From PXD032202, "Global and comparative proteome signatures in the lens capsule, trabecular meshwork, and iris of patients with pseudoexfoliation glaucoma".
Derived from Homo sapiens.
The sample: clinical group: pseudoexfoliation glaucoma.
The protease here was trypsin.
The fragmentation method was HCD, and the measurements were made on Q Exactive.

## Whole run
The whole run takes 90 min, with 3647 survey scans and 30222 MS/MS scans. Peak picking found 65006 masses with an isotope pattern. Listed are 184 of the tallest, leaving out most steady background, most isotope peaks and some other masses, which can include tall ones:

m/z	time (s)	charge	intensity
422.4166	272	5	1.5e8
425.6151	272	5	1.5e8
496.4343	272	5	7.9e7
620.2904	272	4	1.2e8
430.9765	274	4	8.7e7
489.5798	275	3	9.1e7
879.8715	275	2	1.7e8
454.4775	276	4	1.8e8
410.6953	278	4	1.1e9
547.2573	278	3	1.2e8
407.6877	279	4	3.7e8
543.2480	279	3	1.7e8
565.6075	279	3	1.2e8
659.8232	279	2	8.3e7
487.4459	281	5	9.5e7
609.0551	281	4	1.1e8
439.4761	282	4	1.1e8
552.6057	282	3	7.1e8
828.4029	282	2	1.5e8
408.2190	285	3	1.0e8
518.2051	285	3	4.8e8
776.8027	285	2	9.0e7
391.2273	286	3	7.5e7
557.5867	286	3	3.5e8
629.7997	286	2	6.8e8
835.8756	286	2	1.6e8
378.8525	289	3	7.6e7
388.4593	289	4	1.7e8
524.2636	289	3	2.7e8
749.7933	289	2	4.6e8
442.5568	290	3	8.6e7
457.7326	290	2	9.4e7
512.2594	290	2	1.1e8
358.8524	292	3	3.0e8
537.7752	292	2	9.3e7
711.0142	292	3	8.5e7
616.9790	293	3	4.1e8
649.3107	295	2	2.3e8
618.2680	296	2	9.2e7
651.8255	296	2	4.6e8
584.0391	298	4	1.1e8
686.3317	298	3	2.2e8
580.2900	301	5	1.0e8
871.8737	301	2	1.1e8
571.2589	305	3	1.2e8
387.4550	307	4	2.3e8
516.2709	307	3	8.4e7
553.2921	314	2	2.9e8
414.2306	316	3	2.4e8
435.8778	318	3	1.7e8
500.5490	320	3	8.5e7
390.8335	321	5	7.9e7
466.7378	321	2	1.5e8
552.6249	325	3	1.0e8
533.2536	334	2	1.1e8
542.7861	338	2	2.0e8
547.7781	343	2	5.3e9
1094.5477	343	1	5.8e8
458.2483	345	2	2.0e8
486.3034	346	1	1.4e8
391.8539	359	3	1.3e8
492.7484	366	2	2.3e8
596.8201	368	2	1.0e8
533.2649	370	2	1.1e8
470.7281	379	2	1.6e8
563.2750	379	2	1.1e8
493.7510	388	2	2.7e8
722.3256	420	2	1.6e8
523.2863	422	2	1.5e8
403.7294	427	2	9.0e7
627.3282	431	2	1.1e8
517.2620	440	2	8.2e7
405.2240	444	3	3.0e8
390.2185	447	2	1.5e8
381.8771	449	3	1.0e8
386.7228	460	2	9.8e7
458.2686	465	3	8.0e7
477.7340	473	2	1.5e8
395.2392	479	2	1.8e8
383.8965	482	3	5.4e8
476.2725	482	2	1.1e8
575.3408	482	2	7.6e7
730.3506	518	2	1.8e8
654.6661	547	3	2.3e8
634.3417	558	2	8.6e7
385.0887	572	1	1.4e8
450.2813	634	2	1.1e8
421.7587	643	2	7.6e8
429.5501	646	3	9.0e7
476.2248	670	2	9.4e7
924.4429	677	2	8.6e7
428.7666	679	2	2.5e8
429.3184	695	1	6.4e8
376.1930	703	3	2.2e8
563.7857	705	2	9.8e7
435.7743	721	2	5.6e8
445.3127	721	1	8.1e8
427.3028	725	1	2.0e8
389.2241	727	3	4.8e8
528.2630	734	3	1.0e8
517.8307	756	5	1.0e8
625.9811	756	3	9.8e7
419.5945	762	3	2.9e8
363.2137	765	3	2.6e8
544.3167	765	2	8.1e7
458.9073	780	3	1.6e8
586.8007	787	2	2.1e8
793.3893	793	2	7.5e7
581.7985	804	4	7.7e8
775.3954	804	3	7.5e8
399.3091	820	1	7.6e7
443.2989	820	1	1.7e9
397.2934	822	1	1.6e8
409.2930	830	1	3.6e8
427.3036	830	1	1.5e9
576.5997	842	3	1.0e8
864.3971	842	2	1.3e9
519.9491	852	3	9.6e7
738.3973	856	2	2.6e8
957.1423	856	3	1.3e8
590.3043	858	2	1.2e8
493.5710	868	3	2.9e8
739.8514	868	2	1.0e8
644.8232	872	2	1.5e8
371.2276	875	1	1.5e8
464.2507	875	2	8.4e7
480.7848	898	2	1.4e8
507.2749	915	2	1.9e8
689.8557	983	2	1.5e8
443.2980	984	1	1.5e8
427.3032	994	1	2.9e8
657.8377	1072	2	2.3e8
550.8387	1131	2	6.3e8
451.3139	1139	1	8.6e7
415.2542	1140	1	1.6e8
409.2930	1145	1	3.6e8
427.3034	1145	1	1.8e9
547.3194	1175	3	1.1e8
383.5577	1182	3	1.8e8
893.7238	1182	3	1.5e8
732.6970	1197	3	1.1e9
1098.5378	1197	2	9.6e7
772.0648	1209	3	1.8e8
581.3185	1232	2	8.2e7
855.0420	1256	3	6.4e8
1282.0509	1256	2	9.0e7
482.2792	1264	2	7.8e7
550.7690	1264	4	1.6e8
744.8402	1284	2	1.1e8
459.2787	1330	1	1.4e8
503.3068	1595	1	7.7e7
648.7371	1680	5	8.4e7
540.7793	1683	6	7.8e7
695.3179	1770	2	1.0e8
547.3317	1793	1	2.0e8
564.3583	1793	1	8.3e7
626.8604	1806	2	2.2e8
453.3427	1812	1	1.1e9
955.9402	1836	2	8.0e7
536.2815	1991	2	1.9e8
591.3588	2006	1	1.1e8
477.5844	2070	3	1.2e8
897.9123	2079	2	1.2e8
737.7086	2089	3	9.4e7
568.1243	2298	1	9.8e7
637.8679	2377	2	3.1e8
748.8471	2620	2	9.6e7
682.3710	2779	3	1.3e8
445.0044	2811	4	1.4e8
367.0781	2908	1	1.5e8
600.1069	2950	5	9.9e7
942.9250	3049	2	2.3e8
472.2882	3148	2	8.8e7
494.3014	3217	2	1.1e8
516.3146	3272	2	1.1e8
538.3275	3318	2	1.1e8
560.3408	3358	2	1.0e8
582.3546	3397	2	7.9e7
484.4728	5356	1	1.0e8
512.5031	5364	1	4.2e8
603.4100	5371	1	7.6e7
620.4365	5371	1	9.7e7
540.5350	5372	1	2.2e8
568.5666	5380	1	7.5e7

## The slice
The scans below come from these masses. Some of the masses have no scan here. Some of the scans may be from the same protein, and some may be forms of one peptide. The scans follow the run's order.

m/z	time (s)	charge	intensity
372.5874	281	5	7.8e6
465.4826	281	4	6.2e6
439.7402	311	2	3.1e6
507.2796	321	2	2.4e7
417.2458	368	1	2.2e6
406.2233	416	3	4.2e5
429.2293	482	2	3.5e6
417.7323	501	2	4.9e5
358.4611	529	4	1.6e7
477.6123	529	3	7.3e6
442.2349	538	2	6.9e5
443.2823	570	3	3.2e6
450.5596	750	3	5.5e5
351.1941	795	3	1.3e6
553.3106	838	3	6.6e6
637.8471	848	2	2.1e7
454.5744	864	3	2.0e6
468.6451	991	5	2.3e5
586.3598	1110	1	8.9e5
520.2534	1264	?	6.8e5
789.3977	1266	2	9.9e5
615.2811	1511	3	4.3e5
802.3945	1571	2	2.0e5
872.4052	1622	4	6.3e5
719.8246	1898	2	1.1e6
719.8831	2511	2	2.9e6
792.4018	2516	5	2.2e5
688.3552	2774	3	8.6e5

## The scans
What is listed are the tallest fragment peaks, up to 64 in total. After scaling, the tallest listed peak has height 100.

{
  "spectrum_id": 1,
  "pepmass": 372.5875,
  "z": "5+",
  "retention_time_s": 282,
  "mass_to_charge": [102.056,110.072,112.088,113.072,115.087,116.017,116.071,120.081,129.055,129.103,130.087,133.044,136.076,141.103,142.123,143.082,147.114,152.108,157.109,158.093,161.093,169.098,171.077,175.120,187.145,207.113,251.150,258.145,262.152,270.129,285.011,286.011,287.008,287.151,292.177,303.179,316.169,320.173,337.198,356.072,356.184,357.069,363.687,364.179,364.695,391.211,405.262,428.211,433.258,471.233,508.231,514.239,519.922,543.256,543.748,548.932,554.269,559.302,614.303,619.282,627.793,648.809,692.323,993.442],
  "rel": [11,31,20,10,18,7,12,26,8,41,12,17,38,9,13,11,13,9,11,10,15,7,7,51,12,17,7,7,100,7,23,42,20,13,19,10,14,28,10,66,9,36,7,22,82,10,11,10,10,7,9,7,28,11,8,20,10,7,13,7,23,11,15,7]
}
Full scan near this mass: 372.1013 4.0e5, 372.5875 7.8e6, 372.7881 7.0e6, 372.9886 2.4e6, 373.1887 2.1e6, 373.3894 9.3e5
Peak identities: 262.152 is y2 | 175.120 is y1 | 110.072 is H immonium | 519.922 is y13 3+ | 120.081 is F immonium | 627.793 is y11 2+ | 112.088 is R-NH3 immonium | 548.932 is y14 3+ | 133.044 is C(cam) immonium | 187.145 is a2 | 157.109 is y1-H2O | 303.179 is b5 2+ | 391.211 is int. SFR | 158.093 is y1-NH3 | 428.211 is y7 2+ | 508.231 is y8 2+ | 543.748 is y9 2+ | 619.282 is y11-NH3 2+
Best candidate: LTSFRPAAC[Carbamidomethyl]ANHRDSR (prob. 99%)
Protein: Beta-crystallin A4 (CRYBA4, P53673)

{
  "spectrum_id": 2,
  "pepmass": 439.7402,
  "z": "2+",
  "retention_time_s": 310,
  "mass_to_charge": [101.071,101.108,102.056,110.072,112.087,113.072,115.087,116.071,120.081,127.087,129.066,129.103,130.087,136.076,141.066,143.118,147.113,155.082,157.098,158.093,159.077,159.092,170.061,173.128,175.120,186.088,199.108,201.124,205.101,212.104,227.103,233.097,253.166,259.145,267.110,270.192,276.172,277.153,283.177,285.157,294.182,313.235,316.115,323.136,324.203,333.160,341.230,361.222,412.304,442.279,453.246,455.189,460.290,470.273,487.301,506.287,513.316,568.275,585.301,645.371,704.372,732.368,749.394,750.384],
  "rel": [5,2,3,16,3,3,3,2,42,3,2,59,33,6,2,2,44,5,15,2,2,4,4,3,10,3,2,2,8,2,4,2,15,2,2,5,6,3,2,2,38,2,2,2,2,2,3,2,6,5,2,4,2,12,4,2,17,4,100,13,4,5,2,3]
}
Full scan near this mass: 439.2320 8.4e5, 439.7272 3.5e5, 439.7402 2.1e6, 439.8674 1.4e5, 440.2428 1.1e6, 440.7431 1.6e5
Peak identities: 585.301 is b5 | 129.103 is y1-H2O | 147.113 is y1 | 120.081 is F immonium | 294.182 is y2 | 130.087 is y1-NH3 | 253.166 is b2-NH3 | 470.273 is b4 | 276.172 is y2-H2O | 442.279 is a4 | 270.192 is b2 | 732.368 is b6 | 704.372 is a6 | 568.275 is b5-NH3 | 102.056 is E immonium | 341.230 is b3 | 112.087 is R-NH3 immonium | 277.153 is y2-NH3 | 101.108 is K immonium | 324.203 is b3-NH3 | 316.115 is int. AED | 453.246 is b4-NH3 | 313.235 is a3
Best candidate: IRAEDFK (prob. 98%)
Protein: Opticin (OPTC, Q9UBM4)

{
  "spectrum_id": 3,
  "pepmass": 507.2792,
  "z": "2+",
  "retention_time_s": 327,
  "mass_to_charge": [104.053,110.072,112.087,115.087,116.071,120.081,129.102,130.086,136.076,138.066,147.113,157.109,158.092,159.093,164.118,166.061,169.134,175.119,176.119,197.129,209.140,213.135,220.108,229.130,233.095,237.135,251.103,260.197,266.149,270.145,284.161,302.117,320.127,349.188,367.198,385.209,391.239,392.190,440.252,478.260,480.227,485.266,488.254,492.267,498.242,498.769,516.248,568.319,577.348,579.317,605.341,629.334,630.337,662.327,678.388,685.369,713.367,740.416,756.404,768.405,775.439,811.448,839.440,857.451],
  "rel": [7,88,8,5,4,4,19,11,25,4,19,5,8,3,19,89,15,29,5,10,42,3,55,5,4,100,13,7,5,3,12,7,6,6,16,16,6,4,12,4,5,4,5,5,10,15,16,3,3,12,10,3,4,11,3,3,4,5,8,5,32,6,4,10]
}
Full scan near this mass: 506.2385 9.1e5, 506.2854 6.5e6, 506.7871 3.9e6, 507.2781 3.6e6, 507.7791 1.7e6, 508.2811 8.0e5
Peak identities: 175.119 is y1 | 136.076 is Y immonium | 498.769 is p-NH3 2+ | 857.451 is y7 | 605.341 is b5 | 158.092 is y1-NH3 | 756.404 is y6 | 112.087 is R-NH3 immonium | 811.448 is a7 | 768.405 is b6 | 157.109 is y1-H2O | 229.130 is y2-NH3 | 839.440 is b7 | 392.190 is y3-NH3 | 577.348 is a5 | 685.369 is y5
Best candidate: RTAYLYAR (prob. 90%)
Protein: Opticin (OPTC, Q9UBM4)

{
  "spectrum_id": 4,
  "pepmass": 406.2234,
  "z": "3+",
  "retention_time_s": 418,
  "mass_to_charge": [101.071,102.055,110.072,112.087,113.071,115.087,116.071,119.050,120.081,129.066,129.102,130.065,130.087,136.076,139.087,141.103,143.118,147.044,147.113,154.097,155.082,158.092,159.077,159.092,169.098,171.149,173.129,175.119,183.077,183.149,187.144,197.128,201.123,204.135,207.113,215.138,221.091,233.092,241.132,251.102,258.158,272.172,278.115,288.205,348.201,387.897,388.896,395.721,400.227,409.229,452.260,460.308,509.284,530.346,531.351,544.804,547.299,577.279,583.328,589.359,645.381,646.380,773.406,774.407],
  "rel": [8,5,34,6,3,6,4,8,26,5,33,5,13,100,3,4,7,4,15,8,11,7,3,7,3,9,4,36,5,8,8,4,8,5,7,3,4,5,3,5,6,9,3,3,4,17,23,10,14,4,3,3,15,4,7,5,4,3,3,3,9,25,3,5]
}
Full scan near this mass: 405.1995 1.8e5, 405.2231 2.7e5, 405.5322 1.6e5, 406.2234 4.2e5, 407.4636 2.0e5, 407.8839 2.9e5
Peak identities: 175.119 is y1 | 120.081 is F immonium | 509.284 is y10 2+ | 400.227 is y4 | 395.721 is y7 2+ | 101.071 is a1 | 158.092 is y1-NH3 | 112.087 is R-NH3 immonium | 183.077 is b2-NH3 | 544.804 is y11 2+ | 547.299 is y5 | 452.260 is y8 2+ | 773.406 is y7-NH3
Best candidate: QAGGLSRFPGAR (prob. 99%)
Protein: Chordin-like protein 1 (CHRDL1, Q9BU40)

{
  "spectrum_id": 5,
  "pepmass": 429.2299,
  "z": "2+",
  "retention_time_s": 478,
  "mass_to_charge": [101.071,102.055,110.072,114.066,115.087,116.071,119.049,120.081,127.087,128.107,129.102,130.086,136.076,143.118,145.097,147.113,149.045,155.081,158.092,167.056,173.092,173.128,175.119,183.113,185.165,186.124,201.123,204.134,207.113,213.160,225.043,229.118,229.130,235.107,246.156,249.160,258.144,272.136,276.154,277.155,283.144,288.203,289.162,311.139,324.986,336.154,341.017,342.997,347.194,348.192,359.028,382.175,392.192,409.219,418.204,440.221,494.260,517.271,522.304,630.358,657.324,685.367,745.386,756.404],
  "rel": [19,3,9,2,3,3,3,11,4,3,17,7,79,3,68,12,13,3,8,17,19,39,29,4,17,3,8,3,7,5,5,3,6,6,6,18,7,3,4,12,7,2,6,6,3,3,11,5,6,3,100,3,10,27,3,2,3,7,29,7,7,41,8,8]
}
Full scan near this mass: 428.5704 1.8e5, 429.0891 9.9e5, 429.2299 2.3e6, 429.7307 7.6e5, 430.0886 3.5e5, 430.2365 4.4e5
Compared with scan 3, the neutral mass is about 156.10 Da lighter. The peaks in common include that scan's y1, y5 and y6.
Peak identities: 136.076 is Y immonium | 145.097 is a2 | 685.367 is y5 | 175.119 is y1 | 522.304 is y4 | 409.219 is y3 | 173.092 is b2 | 249.160 is int. YL-CO | 277.155 is int. YL | 392.192 is y3-NH3 | 756.404 is y6 | 158.092 is y1-NH3 | 207.113 is int. AY-CO | 235.107 is int. AY | 246.156 is y2 | 229.130 is y2-NH3 | 155.081 is b2-H2O | 336.154 is b3 | 348.192 is int. AYL | 440.221 is int. YLY
Best candidate: TAYLYAR (prob. 99%)
Protein: Opticin (OPTC, Q9UBM4)

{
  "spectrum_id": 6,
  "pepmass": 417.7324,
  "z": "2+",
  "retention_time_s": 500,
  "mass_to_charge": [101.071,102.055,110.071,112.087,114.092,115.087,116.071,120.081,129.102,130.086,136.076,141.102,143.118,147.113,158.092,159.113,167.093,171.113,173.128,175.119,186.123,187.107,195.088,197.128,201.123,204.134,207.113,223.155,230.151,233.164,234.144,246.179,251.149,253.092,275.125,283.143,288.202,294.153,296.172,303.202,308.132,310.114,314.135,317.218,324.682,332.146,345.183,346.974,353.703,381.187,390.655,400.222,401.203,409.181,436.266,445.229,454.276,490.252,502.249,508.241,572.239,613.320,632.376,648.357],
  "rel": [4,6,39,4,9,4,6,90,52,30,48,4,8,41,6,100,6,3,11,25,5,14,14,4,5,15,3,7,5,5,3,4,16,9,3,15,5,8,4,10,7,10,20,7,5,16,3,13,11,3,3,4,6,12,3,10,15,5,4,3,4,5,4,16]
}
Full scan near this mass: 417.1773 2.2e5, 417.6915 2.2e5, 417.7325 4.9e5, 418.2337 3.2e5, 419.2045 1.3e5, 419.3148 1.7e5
Peak identities: 159.113 is a2 | 129.102 is y1-H2O | 147.113 is y1 | 110.071 is H immonium | 130.086 is y1-NH3 | 332.146 is int. GHH | 648.357 is y6 | 204.134 is y2 | 454.276 is y4 | 187.107 is b2 | 445.229 is int. GHHL | 294.153 is int. VGH | 317.218 is y3 | 613.320 is b6-H2O | 186.123 is y2-H2O | 324.682 is y6 2+ | 296.172 is y5 2+ | 436.266 is y4-H2O | 381.187 is b4
Best candidate: SVGHHLGK (prob. 99%)
Protein: NAD(P)H dehydrogenase [quinone] 1 (NQO1, P15559)

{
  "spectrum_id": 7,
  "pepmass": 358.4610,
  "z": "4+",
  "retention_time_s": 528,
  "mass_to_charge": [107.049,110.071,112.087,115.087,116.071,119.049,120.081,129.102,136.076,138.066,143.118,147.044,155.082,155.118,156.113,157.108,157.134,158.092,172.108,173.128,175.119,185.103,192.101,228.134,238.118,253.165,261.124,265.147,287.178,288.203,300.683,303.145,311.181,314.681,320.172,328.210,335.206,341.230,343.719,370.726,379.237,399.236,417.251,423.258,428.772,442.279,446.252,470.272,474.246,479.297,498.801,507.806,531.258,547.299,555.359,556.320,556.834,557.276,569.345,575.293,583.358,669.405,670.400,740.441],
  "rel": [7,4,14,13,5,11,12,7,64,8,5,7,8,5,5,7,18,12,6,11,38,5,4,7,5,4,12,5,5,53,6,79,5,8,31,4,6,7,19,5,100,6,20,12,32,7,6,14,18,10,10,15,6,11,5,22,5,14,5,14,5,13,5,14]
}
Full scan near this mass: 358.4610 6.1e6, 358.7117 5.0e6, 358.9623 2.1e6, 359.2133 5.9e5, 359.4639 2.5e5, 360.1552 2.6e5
Peak identities: 379.237 is y6 2+ | 303.145 is b2-NH3 | 136.076 is Y immonium | 288.203 is y2 | 175.119 is y1 | 428.772 is y7 2+ | 320.172 is b2 | 556.320 is y4-NH3 | 343.719 is y5 2+ | 474.246 is b4 | 507.806 is y9 2+ | 740.441 is y6-NH3 | 575.293 is b5 | 470.272 is int. ALRE | 112.087 is R-NH3 immonium | 669.405 is y5-NH3 | 423.258 is y11 3+ | 158.092 is y1-NH3 | 547.299 is a5 | 498.801 is y9-H2O 2+ | 479.297 is y8 2+ | 155.082 is int. PG | 157.108 is y1-H2O | 341.230 is int. ALR | 446.252 is a4 | 399.236 is y3-H2O | 335.206 is y5-NH3 2+ | 370.726 is y6-NH3 2+ | 287.178 is y4 2+ | 311.181 is int. RPG
Best candidate: YRPGTVALREIR (prob. 99%)
Protein: Histone H3.3 (H3-3A, P84243) (or a close relative)

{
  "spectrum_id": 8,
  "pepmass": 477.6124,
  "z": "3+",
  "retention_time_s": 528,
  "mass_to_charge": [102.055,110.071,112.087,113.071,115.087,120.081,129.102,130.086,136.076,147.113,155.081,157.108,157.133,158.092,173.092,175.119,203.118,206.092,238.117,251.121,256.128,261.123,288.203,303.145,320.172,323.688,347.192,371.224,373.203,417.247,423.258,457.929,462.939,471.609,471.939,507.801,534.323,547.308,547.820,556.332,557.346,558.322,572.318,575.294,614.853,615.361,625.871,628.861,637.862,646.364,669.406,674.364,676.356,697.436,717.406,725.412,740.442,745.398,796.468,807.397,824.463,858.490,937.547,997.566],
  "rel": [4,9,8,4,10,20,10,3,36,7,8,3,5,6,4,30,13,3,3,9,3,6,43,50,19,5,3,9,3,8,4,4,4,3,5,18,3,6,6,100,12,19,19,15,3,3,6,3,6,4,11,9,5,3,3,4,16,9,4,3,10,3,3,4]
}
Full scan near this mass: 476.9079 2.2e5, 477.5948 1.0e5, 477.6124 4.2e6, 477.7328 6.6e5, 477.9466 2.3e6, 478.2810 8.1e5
Same neutral mass as scan 7, at another charge and at about the same time. Recurring here: scan 7's b2, b5, y1, y2 and y11 3+.
Peak identities: 556.332 is y10 2+ | 303.145 is b2-NH3 | 288.203 is y2 | 136.076 is Y immonium | 175.119 is y1 | 320.172 is b2 | 572.318 is b10 2+ | 507.801 is b9 2+ | 740.442 is y6-NH3 | 575.294 is b5 | 669.406 is y5-NH3 | 674.364 is b6 | 745.398 is b7 | 371.224 is y10 3+ | 112.087 is R-NH3 immonium | 155.081 is int. PG | 417.247 is y3 | 625.871 is y11-NH3 2+ | 158.092 is y1-NH3 | 547.820 is y10-NH3 2+ | 471.939 is p-NH3 3+ | 423.258 is y11 3+ | 997.566 is b9-NH3 | 646.364 is a6 | 102.055 is E immonium | 717.406 is a7 | 628.861 is b11 2+ | 256.128 is int. PGT | 471.609 is p-H2O 3+ | 157.108 is y1-H2O | 858.490 is b8 | 373.203 is b7 2+ | 238.117 is int. PGT-H2O
Best candidate: YRPGTVALREIR (prob. 99%)
Protein: Histone H3.3 (H3-3A, P84243) (or a close relative)

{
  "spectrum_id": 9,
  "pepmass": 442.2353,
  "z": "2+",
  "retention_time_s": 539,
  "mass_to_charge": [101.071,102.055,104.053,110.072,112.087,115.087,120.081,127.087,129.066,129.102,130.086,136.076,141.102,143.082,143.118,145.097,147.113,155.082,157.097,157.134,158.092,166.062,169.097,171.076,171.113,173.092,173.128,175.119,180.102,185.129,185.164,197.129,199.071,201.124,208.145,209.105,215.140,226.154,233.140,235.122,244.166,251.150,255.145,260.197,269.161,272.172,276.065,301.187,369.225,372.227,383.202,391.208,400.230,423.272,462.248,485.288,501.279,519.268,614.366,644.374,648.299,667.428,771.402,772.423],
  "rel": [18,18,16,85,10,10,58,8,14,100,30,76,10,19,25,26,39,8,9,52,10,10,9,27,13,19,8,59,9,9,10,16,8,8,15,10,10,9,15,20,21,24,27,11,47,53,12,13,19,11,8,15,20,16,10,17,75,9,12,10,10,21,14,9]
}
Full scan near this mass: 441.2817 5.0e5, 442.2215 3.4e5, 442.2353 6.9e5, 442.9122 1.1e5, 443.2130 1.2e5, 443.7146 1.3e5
Peak identities: 272.172 is y2 | 255.145 is y2-NH3 | 400.230 is y4 | 102.055 is E immonium | 112.087 is R-NH3 immonium | 383.202 is y4-NH3
Best candidate: TGVEPGARP (prob. 25%) / GLEPSGAPR (prob. 20%)
Protein: Alpha-mannosidase 2x (MAN2A2, P49641), if the peptide is right

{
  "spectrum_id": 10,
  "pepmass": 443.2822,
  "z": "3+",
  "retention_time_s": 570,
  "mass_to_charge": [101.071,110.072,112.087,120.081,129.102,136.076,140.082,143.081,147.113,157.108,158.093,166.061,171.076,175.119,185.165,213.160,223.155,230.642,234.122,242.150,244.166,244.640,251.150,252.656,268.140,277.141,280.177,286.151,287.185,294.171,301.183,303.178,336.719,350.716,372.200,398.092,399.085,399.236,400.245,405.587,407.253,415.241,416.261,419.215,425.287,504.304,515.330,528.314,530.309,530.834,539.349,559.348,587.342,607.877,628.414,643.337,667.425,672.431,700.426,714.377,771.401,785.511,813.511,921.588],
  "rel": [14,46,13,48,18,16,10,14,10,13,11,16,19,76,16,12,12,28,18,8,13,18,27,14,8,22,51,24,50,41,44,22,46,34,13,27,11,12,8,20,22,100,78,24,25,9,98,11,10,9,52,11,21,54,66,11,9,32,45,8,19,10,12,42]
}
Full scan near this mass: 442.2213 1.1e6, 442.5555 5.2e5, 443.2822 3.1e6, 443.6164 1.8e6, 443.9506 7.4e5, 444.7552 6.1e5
Peak identities: 515.330 is y4 | 416.261 is y3 | 175.119 is y1 | 628.414 is y5 | 607.877 is y10 2+ | 539.349 is y9 2+ | 110.072 is H immonium | 700.426 is b6 | 301.183 is b5 2+ | 921.588 is y8 | 350.716 is b6 2+ | 672.431 is a6 | 251.150 is b2 | 286.151 is y2-NH3 | 407.253 is b3 | 303.178 is y2 | 405.587 is y10 3+ | 185.165 is int. VI-CO | 252.656 is b4 2+ | 101.071 is Q immonium | 112.087 is R-NH3 immonium | 157.108 is y1-H2O | 213.160 is int. VI | 399.236 is y3-NH3 | 223.155 is a2 | 813.511 is b7 | 158.093 is y1-NH3 | 785.511 is a7 | 504.304 is b4 | 530.834 is y9-NH3 2+ | 242.150 is int. LQ
Best candidate: LHRPPVIVLQR (prob. 99%)
Protein: Serine protease HTRA1 (HTRA1, Q92743)

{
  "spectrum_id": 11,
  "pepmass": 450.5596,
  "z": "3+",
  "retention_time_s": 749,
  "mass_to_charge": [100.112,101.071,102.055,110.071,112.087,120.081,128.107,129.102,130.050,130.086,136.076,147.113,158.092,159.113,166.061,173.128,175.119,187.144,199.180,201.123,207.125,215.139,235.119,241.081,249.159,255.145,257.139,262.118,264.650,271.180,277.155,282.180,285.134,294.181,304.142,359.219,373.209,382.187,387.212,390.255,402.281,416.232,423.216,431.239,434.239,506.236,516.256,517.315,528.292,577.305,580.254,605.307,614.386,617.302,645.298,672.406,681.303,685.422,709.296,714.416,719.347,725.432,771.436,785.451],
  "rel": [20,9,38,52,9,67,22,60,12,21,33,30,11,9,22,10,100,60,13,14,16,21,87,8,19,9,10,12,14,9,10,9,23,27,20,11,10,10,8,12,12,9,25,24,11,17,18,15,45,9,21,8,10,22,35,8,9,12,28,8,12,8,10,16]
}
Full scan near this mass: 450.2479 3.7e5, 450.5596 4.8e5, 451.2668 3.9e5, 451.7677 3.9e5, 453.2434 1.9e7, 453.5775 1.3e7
Peak identities: 120.081 is F immonium | 129.102 is y1-H2O | 110.071 is H immonium | 528.292 is y4 | 102.055 is E immonium | 645.298 is b5-CH4SO | 147.113 is y1 | 709.296 is b5 | 294.181 is y2 | 423.216 is a3 | 431.239 is y3 | 580.254 is b4 | 130.086 is y1-NH3 | 304.142 is b2 | 516.256 is b4-CH4SO | 264.650 is y4 2+ | 277.155 is y2-NH3 | 382.187 is int. PHF | 112.087 is R-NH3 immonium | 681.303 is a5 | 387.212 is b3-CH4SO
Best candidate: RM[Oxidation]FEELPHFK (prob. 99%)
Protein: Chordin-like protein 1 (CHRDL1, Q9BU40)

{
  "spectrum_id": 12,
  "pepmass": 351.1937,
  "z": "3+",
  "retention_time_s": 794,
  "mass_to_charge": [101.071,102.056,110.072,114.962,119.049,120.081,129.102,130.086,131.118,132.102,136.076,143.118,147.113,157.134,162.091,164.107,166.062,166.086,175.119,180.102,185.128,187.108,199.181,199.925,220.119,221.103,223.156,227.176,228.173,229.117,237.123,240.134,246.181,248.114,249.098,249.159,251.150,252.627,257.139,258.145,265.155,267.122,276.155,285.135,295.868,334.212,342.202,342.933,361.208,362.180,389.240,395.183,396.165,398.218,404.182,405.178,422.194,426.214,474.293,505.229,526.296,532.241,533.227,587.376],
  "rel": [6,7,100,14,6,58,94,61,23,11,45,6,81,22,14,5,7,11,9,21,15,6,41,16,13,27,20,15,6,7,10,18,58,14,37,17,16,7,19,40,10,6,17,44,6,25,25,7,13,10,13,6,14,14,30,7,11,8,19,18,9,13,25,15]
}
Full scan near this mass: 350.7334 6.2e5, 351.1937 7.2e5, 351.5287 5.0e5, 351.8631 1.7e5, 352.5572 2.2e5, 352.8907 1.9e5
Peak identities: 110.072 is H immonium | 129.102 is y1-H2O | 147.113 is y1 | 130.086 is y1-NH3 | 120.081 is F immonium | 258.145 is y2-H2O | 276.155 is y2 | 398.218 is int. FHI | 389.240 is y3 | 422.194 is int. HFH | 362.180 is b3-NH3 | 526.296 is y4 | 102.056 is E immonium | 101.071 is Q immonium
Best candidate: LQHFHIEK (prob. 98%)
Protein: Chordin-like protein 1 (CHRDL1, Q9BU40)

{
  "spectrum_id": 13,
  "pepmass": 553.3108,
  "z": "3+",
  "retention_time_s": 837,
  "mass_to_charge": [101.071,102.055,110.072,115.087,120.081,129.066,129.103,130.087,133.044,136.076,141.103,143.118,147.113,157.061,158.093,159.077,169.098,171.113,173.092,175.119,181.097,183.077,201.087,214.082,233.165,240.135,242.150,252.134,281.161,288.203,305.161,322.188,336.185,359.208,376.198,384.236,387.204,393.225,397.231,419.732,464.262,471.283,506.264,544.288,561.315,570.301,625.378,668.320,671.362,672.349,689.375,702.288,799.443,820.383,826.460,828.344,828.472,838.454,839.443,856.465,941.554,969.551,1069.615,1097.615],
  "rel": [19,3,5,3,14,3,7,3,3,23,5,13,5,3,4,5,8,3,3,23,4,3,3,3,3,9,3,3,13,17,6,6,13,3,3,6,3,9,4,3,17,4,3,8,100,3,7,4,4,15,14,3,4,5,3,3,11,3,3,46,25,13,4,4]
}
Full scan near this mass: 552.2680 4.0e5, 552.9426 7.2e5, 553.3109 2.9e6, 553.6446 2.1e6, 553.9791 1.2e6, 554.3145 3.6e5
Peak identities: 561.315 is y5 | 856.465 is b8 | 941.554 is a9 | 175.119 is y1 | 101.071 is Q immonium | 464.262 is y4 | 672.349 is y6-NH3 | 689.375 is y6 | 120.081 is F immonium | 143.118 is int. GI-CO | 281.161 is y5 2+ | 969.551 is b9 | 828.472 is a8 | 393.225 is y3 | 240.135 is int. PAA | 544.288 is y5-NH3 | 169.098 is int. PA | 625.378 is b5 | 384.236 is b3 | 305.161 is y2-NH3 | 322.188 is y2 | 141.103 is int. PA-CO | 158.093 is y1-NH3 | 799.443 is b7 | 1069.615 is a10 | 1097.615 is b10 | 171.113 is int. GI | 376.198 is y3-NH3 | 839.443 is b8-NH3 | 838.454 is b8-H2O | 242.150 is int. LQ | 387.204 is int. PAAF | 419.732 is b8-H2O 2+
Best candidate: LNRLQSSGIQPAAFR (prob. 99%)
Protein: Opticin (OPTC, Q9UBM4)

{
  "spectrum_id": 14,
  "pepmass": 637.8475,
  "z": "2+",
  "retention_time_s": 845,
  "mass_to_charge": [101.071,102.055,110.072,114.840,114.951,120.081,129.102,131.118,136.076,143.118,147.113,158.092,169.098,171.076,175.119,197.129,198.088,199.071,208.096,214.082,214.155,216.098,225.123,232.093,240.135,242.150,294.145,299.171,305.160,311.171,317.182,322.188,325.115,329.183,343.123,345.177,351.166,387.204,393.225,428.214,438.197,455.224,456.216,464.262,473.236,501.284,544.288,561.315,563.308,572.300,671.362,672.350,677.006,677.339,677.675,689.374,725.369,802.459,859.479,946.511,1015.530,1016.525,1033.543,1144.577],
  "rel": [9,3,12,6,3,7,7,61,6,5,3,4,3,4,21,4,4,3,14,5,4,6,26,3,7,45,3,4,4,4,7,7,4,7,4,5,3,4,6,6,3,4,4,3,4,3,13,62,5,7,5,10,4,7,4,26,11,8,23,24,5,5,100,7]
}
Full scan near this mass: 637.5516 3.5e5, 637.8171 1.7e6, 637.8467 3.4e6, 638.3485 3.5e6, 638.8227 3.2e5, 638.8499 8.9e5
Compared with scan 13, the neutral mass is about 383.23 Da lighter. Shared peaks include scan 13's y1, y2, y3, y4, y5 and y6. Moved by the same mass: scan 13's b5 to 242.150 (b2 here), b8 to 473.236 (b5 here).
Peak identities: 1033.543 is y10 | 561.315 is y5 | 242.150 is b2 | 689.374 is y6 | 225.123 is b2-NH3 | 946.511 is y9 | 859.479 is y8 | 175.119 is y1 | 544.288 is y5-NH3 | 672.350 is y6-NH3 | 101.071 is Q immonium | 802.459 is y7 | 1144.577 is y11-NH3 | 240.135 is int. PAA | 329.183 is b3 | 322.188 is y2 | 572.300 is y11-H2O 2+ | 120.081 is F immonium | 216.098 is int. QS | 393.225 is y3 | 1016.525 is y10-NH3 | 1015.530 is y10-H2O | 345.177 is int. SSGI | 214.082 is int. SSG-H2O | 214.155 is a2 | 198.088 is int. QS-H2O | 158.092 is y1-NH3 | 299.171 is int. GIQ | 305.160 is y2-NH3 | 311.171 is b3-H2O | 473.236 is b5 | 455.224 is b5-H2O | 387.204 is int. PAAF | 464.262 is y4 | 169.098 is int. PA | 232.093 is int. SSG
Best candidate: LQSSGIQPAAFR (prob. 99%)
Protein: Opticin (OPTC, Q9UBM4)

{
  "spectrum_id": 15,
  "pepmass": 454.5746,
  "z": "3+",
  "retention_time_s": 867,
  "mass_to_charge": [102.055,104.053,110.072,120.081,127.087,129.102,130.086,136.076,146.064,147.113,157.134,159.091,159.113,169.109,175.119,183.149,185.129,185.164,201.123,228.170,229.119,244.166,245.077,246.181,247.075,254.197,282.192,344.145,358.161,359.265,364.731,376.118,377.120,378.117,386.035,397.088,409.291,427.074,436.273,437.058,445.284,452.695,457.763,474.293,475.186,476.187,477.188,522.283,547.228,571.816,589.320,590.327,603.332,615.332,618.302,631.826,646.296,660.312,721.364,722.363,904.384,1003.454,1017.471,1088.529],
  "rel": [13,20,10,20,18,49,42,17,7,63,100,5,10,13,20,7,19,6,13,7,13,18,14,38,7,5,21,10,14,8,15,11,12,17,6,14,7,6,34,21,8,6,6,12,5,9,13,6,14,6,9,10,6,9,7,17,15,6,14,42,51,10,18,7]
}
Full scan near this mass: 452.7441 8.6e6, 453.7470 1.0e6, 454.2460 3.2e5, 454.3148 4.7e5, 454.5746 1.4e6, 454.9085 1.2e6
Peak identities: 147.113 is y1 | 129.102 is y1-H2O | 130.086 is y1-NH3 | 246.181 is y2 | 631.826 is y10 2+ | 646.296 is b5 | 102.055 is E immonium | 474.293 is y4 | 1003.454 is b8 | 359.265 is y3 | 618.302 is a5 | 228.170 is y2-H2O | 603.332 is y5
Best candidate: VC[Carbamidomethyl]RTELEDLVK (prob. 99%)
Protein: Chordin-like protein 1 (CHRDL1, Q9BU40)

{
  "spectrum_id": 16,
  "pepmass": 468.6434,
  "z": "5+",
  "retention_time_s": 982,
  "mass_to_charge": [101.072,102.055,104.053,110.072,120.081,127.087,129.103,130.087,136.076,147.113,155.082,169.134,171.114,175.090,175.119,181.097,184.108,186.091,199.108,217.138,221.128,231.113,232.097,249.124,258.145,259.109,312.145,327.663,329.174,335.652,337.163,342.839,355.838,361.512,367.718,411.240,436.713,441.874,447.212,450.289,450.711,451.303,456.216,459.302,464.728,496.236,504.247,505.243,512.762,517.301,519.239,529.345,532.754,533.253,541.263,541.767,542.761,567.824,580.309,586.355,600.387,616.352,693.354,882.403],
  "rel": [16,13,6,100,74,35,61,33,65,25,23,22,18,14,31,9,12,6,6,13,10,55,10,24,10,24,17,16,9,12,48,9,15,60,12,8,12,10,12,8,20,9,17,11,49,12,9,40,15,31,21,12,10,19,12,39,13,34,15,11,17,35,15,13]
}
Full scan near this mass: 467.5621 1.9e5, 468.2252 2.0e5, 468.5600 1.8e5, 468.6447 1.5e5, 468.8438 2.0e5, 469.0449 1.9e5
Peak identities: 110.072 is H immonium | 120.081 is F immonium | 616.352 is y10 2+ | 567.824 is y9 2+ | 175.119 is y1 | 517.301 is y8 2+ | 519.239 is b8 2+ | 450.711 is b7 2+ | 101.072 is Q immonium | 882.403 is b7-H2O | 102.055 is E immonium | 411.240 is y10 3+
Best candidate: HFREWGSHAPTFQVQSIRR (prob. 90%)
Protein: Beta-crystallin A4 (CRYBA4, P53673)

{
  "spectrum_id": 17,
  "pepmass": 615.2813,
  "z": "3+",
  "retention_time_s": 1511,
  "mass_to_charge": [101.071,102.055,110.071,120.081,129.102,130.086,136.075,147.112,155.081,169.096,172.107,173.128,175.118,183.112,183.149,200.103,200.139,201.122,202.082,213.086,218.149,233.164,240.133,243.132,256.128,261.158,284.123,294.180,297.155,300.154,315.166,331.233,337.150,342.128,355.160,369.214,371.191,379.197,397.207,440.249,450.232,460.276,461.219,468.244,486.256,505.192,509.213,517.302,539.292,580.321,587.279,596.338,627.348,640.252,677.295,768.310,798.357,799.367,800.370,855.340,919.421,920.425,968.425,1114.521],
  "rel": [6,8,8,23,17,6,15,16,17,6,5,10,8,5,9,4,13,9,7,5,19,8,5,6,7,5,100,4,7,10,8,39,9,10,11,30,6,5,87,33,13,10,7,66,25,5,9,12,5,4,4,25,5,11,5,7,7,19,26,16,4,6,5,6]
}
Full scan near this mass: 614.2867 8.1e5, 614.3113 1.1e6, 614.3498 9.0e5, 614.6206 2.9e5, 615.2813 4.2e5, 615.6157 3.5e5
Peak identities: 120.081 is F immonium | 855.340 is y7 | 640.252 is y5 | 509.213 is y4 | 175.118 is y1 | 102.055 is E immonium | 233.164 is a2 | 768.310 is y6 | 101.071 is Q immonium | 968.425 is y8 | 677.295 is y12 2+ | 261.158 is b2
Best candidate: IFTEGEAQISQMC[Carbamidomethyl]SSR (prob. 90%)
Protein: Chordin-like protein 1 (CHRDL1, Q9BU40)

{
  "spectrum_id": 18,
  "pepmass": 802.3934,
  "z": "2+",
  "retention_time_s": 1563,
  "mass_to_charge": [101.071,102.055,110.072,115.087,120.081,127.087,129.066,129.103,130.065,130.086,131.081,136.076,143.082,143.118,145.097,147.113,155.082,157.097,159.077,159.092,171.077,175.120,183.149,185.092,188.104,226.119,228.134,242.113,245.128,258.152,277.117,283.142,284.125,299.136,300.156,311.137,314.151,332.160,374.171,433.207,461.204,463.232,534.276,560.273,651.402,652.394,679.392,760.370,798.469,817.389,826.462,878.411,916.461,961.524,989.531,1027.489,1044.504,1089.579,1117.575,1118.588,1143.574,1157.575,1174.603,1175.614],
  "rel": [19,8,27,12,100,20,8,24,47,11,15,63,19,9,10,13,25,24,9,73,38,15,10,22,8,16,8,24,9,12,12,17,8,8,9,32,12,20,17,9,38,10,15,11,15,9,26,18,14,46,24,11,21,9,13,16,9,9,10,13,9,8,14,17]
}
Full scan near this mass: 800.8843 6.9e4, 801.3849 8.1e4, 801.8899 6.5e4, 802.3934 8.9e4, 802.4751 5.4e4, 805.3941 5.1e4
Peak identities: 120.081 is F immonium | 817.389 is y8 | 461.204 is b4 | 157.097 is a2 | 129.103 is y1-H2O | 185.092 is b2 | 916.461 is y9 | 332.160 is b3 | 101.071 is Q immonium | 760.370 is y7 | 374.171 is int. PFE | 1027.489 is y10-NH3 | 534.276 is y5 | 147.113 is y1 | 314.151 is b3-H2O | 560.273 is b5 | 130.086 is y1-NH3 | 463.232 is y4 | 1044.504 is y10 | 433.207 is a4 | 1143.574 is y11 | 284.125 is int. GPE | 102.055 is E immonium
Best candidate: SPFEVQVGPEAGMQK (prob. 99%)
Protein: Filamin-B (FLNB, O75369)

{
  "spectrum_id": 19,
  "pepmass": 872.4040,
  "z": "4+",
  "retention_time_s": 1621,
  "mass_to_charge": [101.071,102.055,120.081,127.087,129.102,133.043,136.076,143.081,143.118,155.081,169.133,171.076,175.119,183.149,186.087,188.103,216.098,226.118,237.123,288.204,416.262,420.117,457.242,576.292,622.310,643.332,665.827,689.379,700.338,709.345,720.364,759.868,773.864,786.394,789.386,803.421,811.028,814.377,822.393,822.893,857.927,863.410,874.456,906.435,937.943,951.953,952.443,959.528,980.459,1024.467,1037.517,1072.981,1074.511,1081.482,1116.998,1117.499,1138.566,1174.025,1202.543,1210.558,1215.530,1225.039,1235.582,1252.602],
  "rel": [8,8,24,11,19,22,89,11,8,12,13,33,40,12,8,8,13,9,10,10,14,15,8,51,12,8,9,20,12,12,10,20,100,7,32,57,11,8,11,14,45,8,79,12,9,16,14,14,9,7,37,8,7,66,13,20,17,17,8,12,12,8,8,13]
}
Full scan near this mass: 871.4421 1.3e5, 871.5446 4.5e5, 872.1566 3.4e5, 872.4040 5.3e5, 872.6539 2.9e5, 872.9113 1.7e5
Peak identities: 773.864 is b14 2+ | 136.076 is Y immonium | 874.456 is y7 | 1081.482 is b20 2+ | 803.421 is y6 | 576.292 is y4 | 175.119 is y1 | 1037.517 is y8 | 133.043 is C(cam) immonium | 1117.499 is b21 2+ M+1 | 689.379 is y5 | 1138.566 is y9 | 1174.025 is b22 2+ | 420.117 is int. C[Carbamidomethyl]GSD | 416.262 is y3 | 822.893 is b15 2+ M+1 | 1252.602 is y10 | 216.098 is int. NT | 1116.998 is b21 2+ | 1215.530 is b23-H2O 2+ | 622.310 is b11 2+ | 700.338 is b13-H2O 2+ | 709.345 is b13 2+ | 822.393 is b15 2+ | 288.204 is y2 | 665.827 is b12 2+ | 980.459 is b18 2+ | 1235.582 is y10-NH3 | 188.103 is int. NT-CO | 863.410 is b16-NH3 2+ | 101.071 is Q immonium | 102.055 is E immonium | 457.242 is b8 2+ | 186.087 is int. AN | 786.394 is y6-NH3
Best candidate: RRAQAGLC[Carbamidomethyl]VC[Carbamidomethyl]ASSEPVC[Carbamidomethyl]GSDANTYANLC[Carbamidomethyl]QLR via the M+2 peak (prob. 98%)
Protein: Serine protease HTRA1 (HTRA1, Q92743)

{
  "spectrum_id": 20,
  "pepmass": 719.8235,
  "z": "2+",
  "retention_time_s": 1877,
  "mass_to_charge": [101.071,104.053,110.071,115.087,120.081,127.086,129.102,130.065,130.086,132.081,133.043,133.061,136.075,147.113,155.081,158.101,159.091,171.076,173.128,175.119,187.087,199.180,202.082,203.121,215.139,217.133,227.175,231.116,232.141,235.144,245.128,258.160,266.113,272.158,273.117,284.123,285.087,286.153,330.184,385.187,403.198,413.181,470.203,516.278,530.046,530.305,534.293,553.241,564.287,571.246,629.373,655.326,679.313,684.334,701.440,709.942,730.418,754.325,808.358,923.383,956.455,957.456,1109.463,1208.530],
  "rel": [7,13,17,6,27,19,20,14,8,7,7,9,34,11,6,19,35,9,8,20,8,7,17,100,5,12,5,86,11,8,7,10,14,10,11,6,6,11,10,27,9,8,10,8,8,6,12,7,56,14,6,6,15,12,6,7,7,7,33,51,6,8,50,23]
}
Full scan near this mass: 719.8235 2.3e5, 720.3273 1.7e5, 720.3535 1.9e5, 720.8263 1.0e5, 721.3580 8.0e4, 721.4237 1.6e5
Peak identities: 203.121 is a2 | 231.116 is b2 | 564.287 is y5 | 923.383 is y8 | 1109.463 is y9 | 159.091 is W immonium | 808.358 is y7 | 120.081 is F immonium | 1208.530 is y10 | 175.119 is y1 | 679.313 is y6 | 104.053 is M immonium | 286.153 is int. VW | 232.141 is y2 | 330.184 is b3 | 258.160 is int. VW-CO | 101.071 is Q immonium
Best candidate: MVVWDEDGFQGR (prob. 99%)
Protein: Beta-crystallin A4 (CRYBA4, P53673)

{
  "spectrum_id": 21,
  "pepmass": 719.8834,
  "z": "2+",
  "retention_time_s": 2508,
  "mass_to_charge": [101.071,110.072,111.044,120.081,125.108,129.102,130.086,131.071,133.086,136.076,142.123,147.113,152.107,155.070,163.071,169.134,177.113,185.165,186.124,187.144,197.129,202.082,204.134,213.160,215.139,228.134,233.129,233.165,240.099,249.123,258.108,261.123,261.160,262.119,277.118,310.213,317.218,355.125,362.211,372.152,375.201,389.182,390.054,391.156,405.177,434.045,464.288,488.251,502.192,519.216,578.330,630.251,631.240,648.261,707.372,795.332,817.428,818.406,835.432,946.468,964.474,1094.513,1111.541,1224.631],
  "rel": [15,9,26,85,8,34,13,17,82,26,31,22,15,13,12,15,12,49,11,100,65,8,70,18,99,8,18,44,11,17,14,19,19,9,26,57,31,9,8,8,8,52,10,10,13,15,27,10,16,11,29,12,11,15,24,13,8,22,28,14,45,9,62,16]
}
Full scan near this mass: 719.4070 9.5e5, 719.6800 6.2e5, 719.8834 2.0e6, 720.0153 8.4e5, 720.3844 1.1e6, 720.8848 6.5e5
Peak identities: 187.144 is a2 | 215.139 is b2 | 120.081 is F immonium | 204.134 is y2 | 197.129 is b2-H2O | 1111.541 is y9 | 310.213 is b3-H2O | 964.474 is y8 | 233.165 is int. IF-CO | 129.102 is y1-H2O | 317.218 is y3 | 578.330 is y5 | 835.432 is y7 | 464.288 is y4 | 277.118 is int. FE | 707.372 is y6 | 818.406 is y7-NH3 | 147.113 is y1 | 261.160 is int. IF | 249.123 is int. FE-CO | 1224.631 is y10 | 101.071 is Q immonium | 258.108 is int. EQ | 946.468 is y8-H2O | 130.086 is y1-NH3 | 405.177 is int. FEQ | 240.099 is int. EQ-H2O | 186.124 is y2-H2O | 519.216 is int. QENF | 1094.513 is y9-NH3 | 262.119 is int. NF | 375.201 is int. NFL | 372.152 is int. QEN | 817.428 is y7-H2O | 362.211 is int. TIF
Best candidate: LTIFEQENFLGK (prob. 99%)
Protein: Beta-crystallin A4 (CRYBA4, P53673)

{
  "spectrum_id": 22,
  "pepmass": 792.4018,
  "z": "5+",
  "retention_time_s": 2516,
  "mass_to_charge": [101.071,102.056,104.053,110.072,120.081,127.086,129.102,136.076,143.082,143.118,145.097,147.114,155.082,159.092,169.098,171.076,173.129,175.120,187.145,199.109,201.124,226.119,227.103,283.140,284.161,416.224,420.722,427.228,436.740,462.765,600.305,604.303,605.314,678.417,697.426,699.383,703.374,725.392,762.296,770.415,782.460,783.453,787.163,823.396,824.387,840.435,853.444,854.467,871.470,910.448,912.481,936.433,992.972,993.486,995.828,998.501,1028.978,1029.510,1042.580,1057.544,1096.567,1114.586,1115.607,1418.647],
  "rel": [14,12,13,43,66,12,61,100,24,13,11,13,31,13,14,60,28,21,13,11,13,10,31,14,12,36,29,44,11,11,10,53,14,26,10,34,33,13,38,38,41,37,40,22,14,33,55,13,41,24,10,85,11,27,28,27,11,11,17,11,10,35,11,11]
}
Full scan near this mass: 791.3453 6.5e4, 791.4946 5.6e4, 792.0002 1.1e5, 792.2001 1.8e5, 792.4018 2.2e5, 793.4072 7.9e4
Peak identities: 936.433 is y18 2+ | 171.076 is b2-H2O | 853.444 is b9-H2O | 604.303 is y6 | 427.228 is b9-H2O 2+ | 110.072 is H immonium | 871.470 is b9 | 770.415 is b8 | 416.224 is b4 | 1114.586 is b12 | 699.383 is b7 | 703.374 is y7 | 840.435 is y8 | 227.103 is int. PE | 420.722 is y8 2+ | 995.828 is y28 3+ | 173.129 is int. TV-CO | 998.501 is y10 | 823.396 is y16 2+ | 175.120 is y1 | 1042.580 is b20 2+ | 169.098 is int. AP | 104.053 is M immonium | 201.124 is int. TV | 102.056 is E immonium | 284.161 is int. PSV | 1418.647 is y14 | 199.109 is int. PE-CO | 992.972 is y19 2+ | 600.305 is b6 | 1096.567 is b12-H2O
Best candidate: TSRAPSVATVGSIC[Carbamidomethyl]DLNLKIPEINSSDMSAHVTSPSGR via the M+3 peak (prob. 90%)
Protein: Filamin-B (FLNB, O75369)

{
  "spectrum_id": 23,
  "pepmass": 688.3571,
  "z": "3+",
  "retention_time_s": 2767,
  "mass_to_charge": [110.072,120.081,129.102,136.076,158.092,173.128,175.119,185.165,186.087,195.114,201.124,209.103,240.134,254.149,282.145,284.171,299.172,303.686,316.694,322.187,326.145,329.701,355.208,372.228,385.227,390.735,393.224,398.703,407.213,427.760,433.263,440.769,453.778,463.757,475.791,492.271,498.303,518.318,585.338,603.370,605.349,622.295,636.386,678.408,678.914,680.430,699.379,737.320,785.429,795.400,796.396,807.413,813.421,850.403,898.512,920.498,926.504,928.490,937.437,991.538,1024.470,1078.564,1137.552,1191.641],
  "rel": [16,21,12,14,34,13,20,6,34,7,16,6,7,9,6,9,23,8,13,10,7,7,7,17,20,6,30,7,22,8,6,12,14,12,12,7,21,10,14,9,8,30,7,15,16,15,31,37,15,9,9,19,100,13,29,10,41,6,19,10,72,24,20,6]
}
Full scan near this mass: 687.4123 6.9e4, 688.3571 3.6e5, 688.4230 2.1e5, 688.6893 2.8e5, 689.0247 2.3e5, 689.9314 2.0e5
Peak identities: 813.421 is b7 | 1024.470 is y9 | 926.504 is b8 | 737.320 is y6 | 158.092 is y1-NH3 | 699.379 is b6 | 393.224 is y3 | 622.295 is y5 | 898.512 is a8 | 407.213 is b7 2+ | 498.303 is b4 | 120.081 is F immonium | 175.119 is y1 | 1137.552 is y10 | 937.437 is y8 | 201.124 is int. LS | 785.429 is a7 | 585.338 is b5 | 173.128 is int. LS-CO | 850.403 is y7 | 463.757 is b8 2+ | 322.187 is y2 | 796.396 is b7-NH3 | 398.703 is b7-NH3 2+
Best candidate: RIDLSNNLISSIDNDAFR (prob. 99%)
Protein: Opticin (OPTC, Q9UBM4)

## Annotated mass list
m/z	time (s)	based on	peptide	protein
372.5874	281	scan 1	LTSFRPAAC[Carbamidomethyl]ANHRDSR	CRYBA4
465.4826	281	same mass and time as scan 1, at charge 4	LTSFRPAAC[Carbamidomethyl]ANHRDSR	CRYBA4
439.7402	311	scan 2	IRAEDFK	OPTC
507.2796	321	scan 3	RTAYLYAR	OPTC
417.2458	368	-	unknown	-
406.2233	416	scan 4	QAGGLSRFPGAR	CHRDL1
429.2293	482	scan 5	TAYLYAR	OPTC
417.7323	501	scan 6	SVGHHLGK	NQO1
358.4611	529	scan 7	YRPGTVALREIR	H3-3A (or a close relative)
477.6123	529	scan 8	YRPGTVALREIR	H3-3A (or a close relative)
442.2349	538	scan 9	TGVEPGARP (only a guess)	MAN2A2, if the peptide is right
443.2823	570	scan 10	LHRPPVIVLQR	HTRA1
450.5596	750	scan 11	RM[Oxidation]FEELPHFK	CHRDL1
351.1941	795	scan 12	LQHFHIEK	CHRDL1
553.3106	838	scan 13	LNRLQSSGIQPAAFR	OPTC
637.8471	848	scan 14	LQSSGIQPAAFR	OPTC
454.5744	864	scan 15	VC[Carbamidomethyl]RTELEDLVK	CHRDL1
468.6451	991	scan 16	HFREWGSHAPTFQVQSIRR	CRYBA4
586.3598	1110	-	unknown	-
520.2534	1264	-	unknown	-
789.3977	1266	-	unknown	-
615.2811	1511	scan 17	IFTEGEAQISQMC[Carbamidomethyl]SSR	CHRDL1
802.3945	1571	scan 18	SPFEVQVGPEAGMQK	FLNB
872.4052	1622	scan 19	RRAQAGLC[Carbamidomethyl]VC[Carbamidomethyl]ASSEPVC[Carbamidomethyl]GSDANTYANLC[Carbamidomethyl]QLR via the M+2 peak	HTRA1
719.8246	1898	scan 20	MVVWDEDGFQGR	CRYBA4
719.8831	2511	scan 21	LTIFEQENFLGK	CRYBA4
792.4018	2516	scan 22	TSRAPSVATVGSIC[Carbamidomethyl]DLNLKIPEINSSDMSAHVTSPSGR via the M+3 peak	FLNB
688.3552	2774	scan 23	RIDLSNNLISSIDNDAFR	OPTC

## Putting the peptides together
- Scans 1, 16, 20 and 21: 4 peptides of Beta-crystallin A4 (CRYBA4, P53673). These scans cover residues 14-25, 91-118 and 175-193 of its 196 residues.
- Scans 2, 3, 5, 13, 14 and 23: 6 peptides of Opticin (OPTC, Q9UBM4). These scans cover residues 154-161, 168-174, 181-198 and 230-244 of its 332 residues.
- Scans 4, 11, 12, 15 and 17: 5 peptides of Chordin-like protein 1 (CHRDL1, Q9BU40). These scans cover residues 218-229, 386-393, 397-406 and 418-444 of its 456 residues.
- Scans 10 and 19: 2 peptides of Serine protease HTRA1 (HTRA1, Q92743). These scans cover residues 103-133 and 142-152 of its 480 residues.
- Scans 18 and 22: 2 peptides of Filamin-B (FLNB, O75369). These scans cover residues 537-551 and 2102-2139 of its 2602 residues.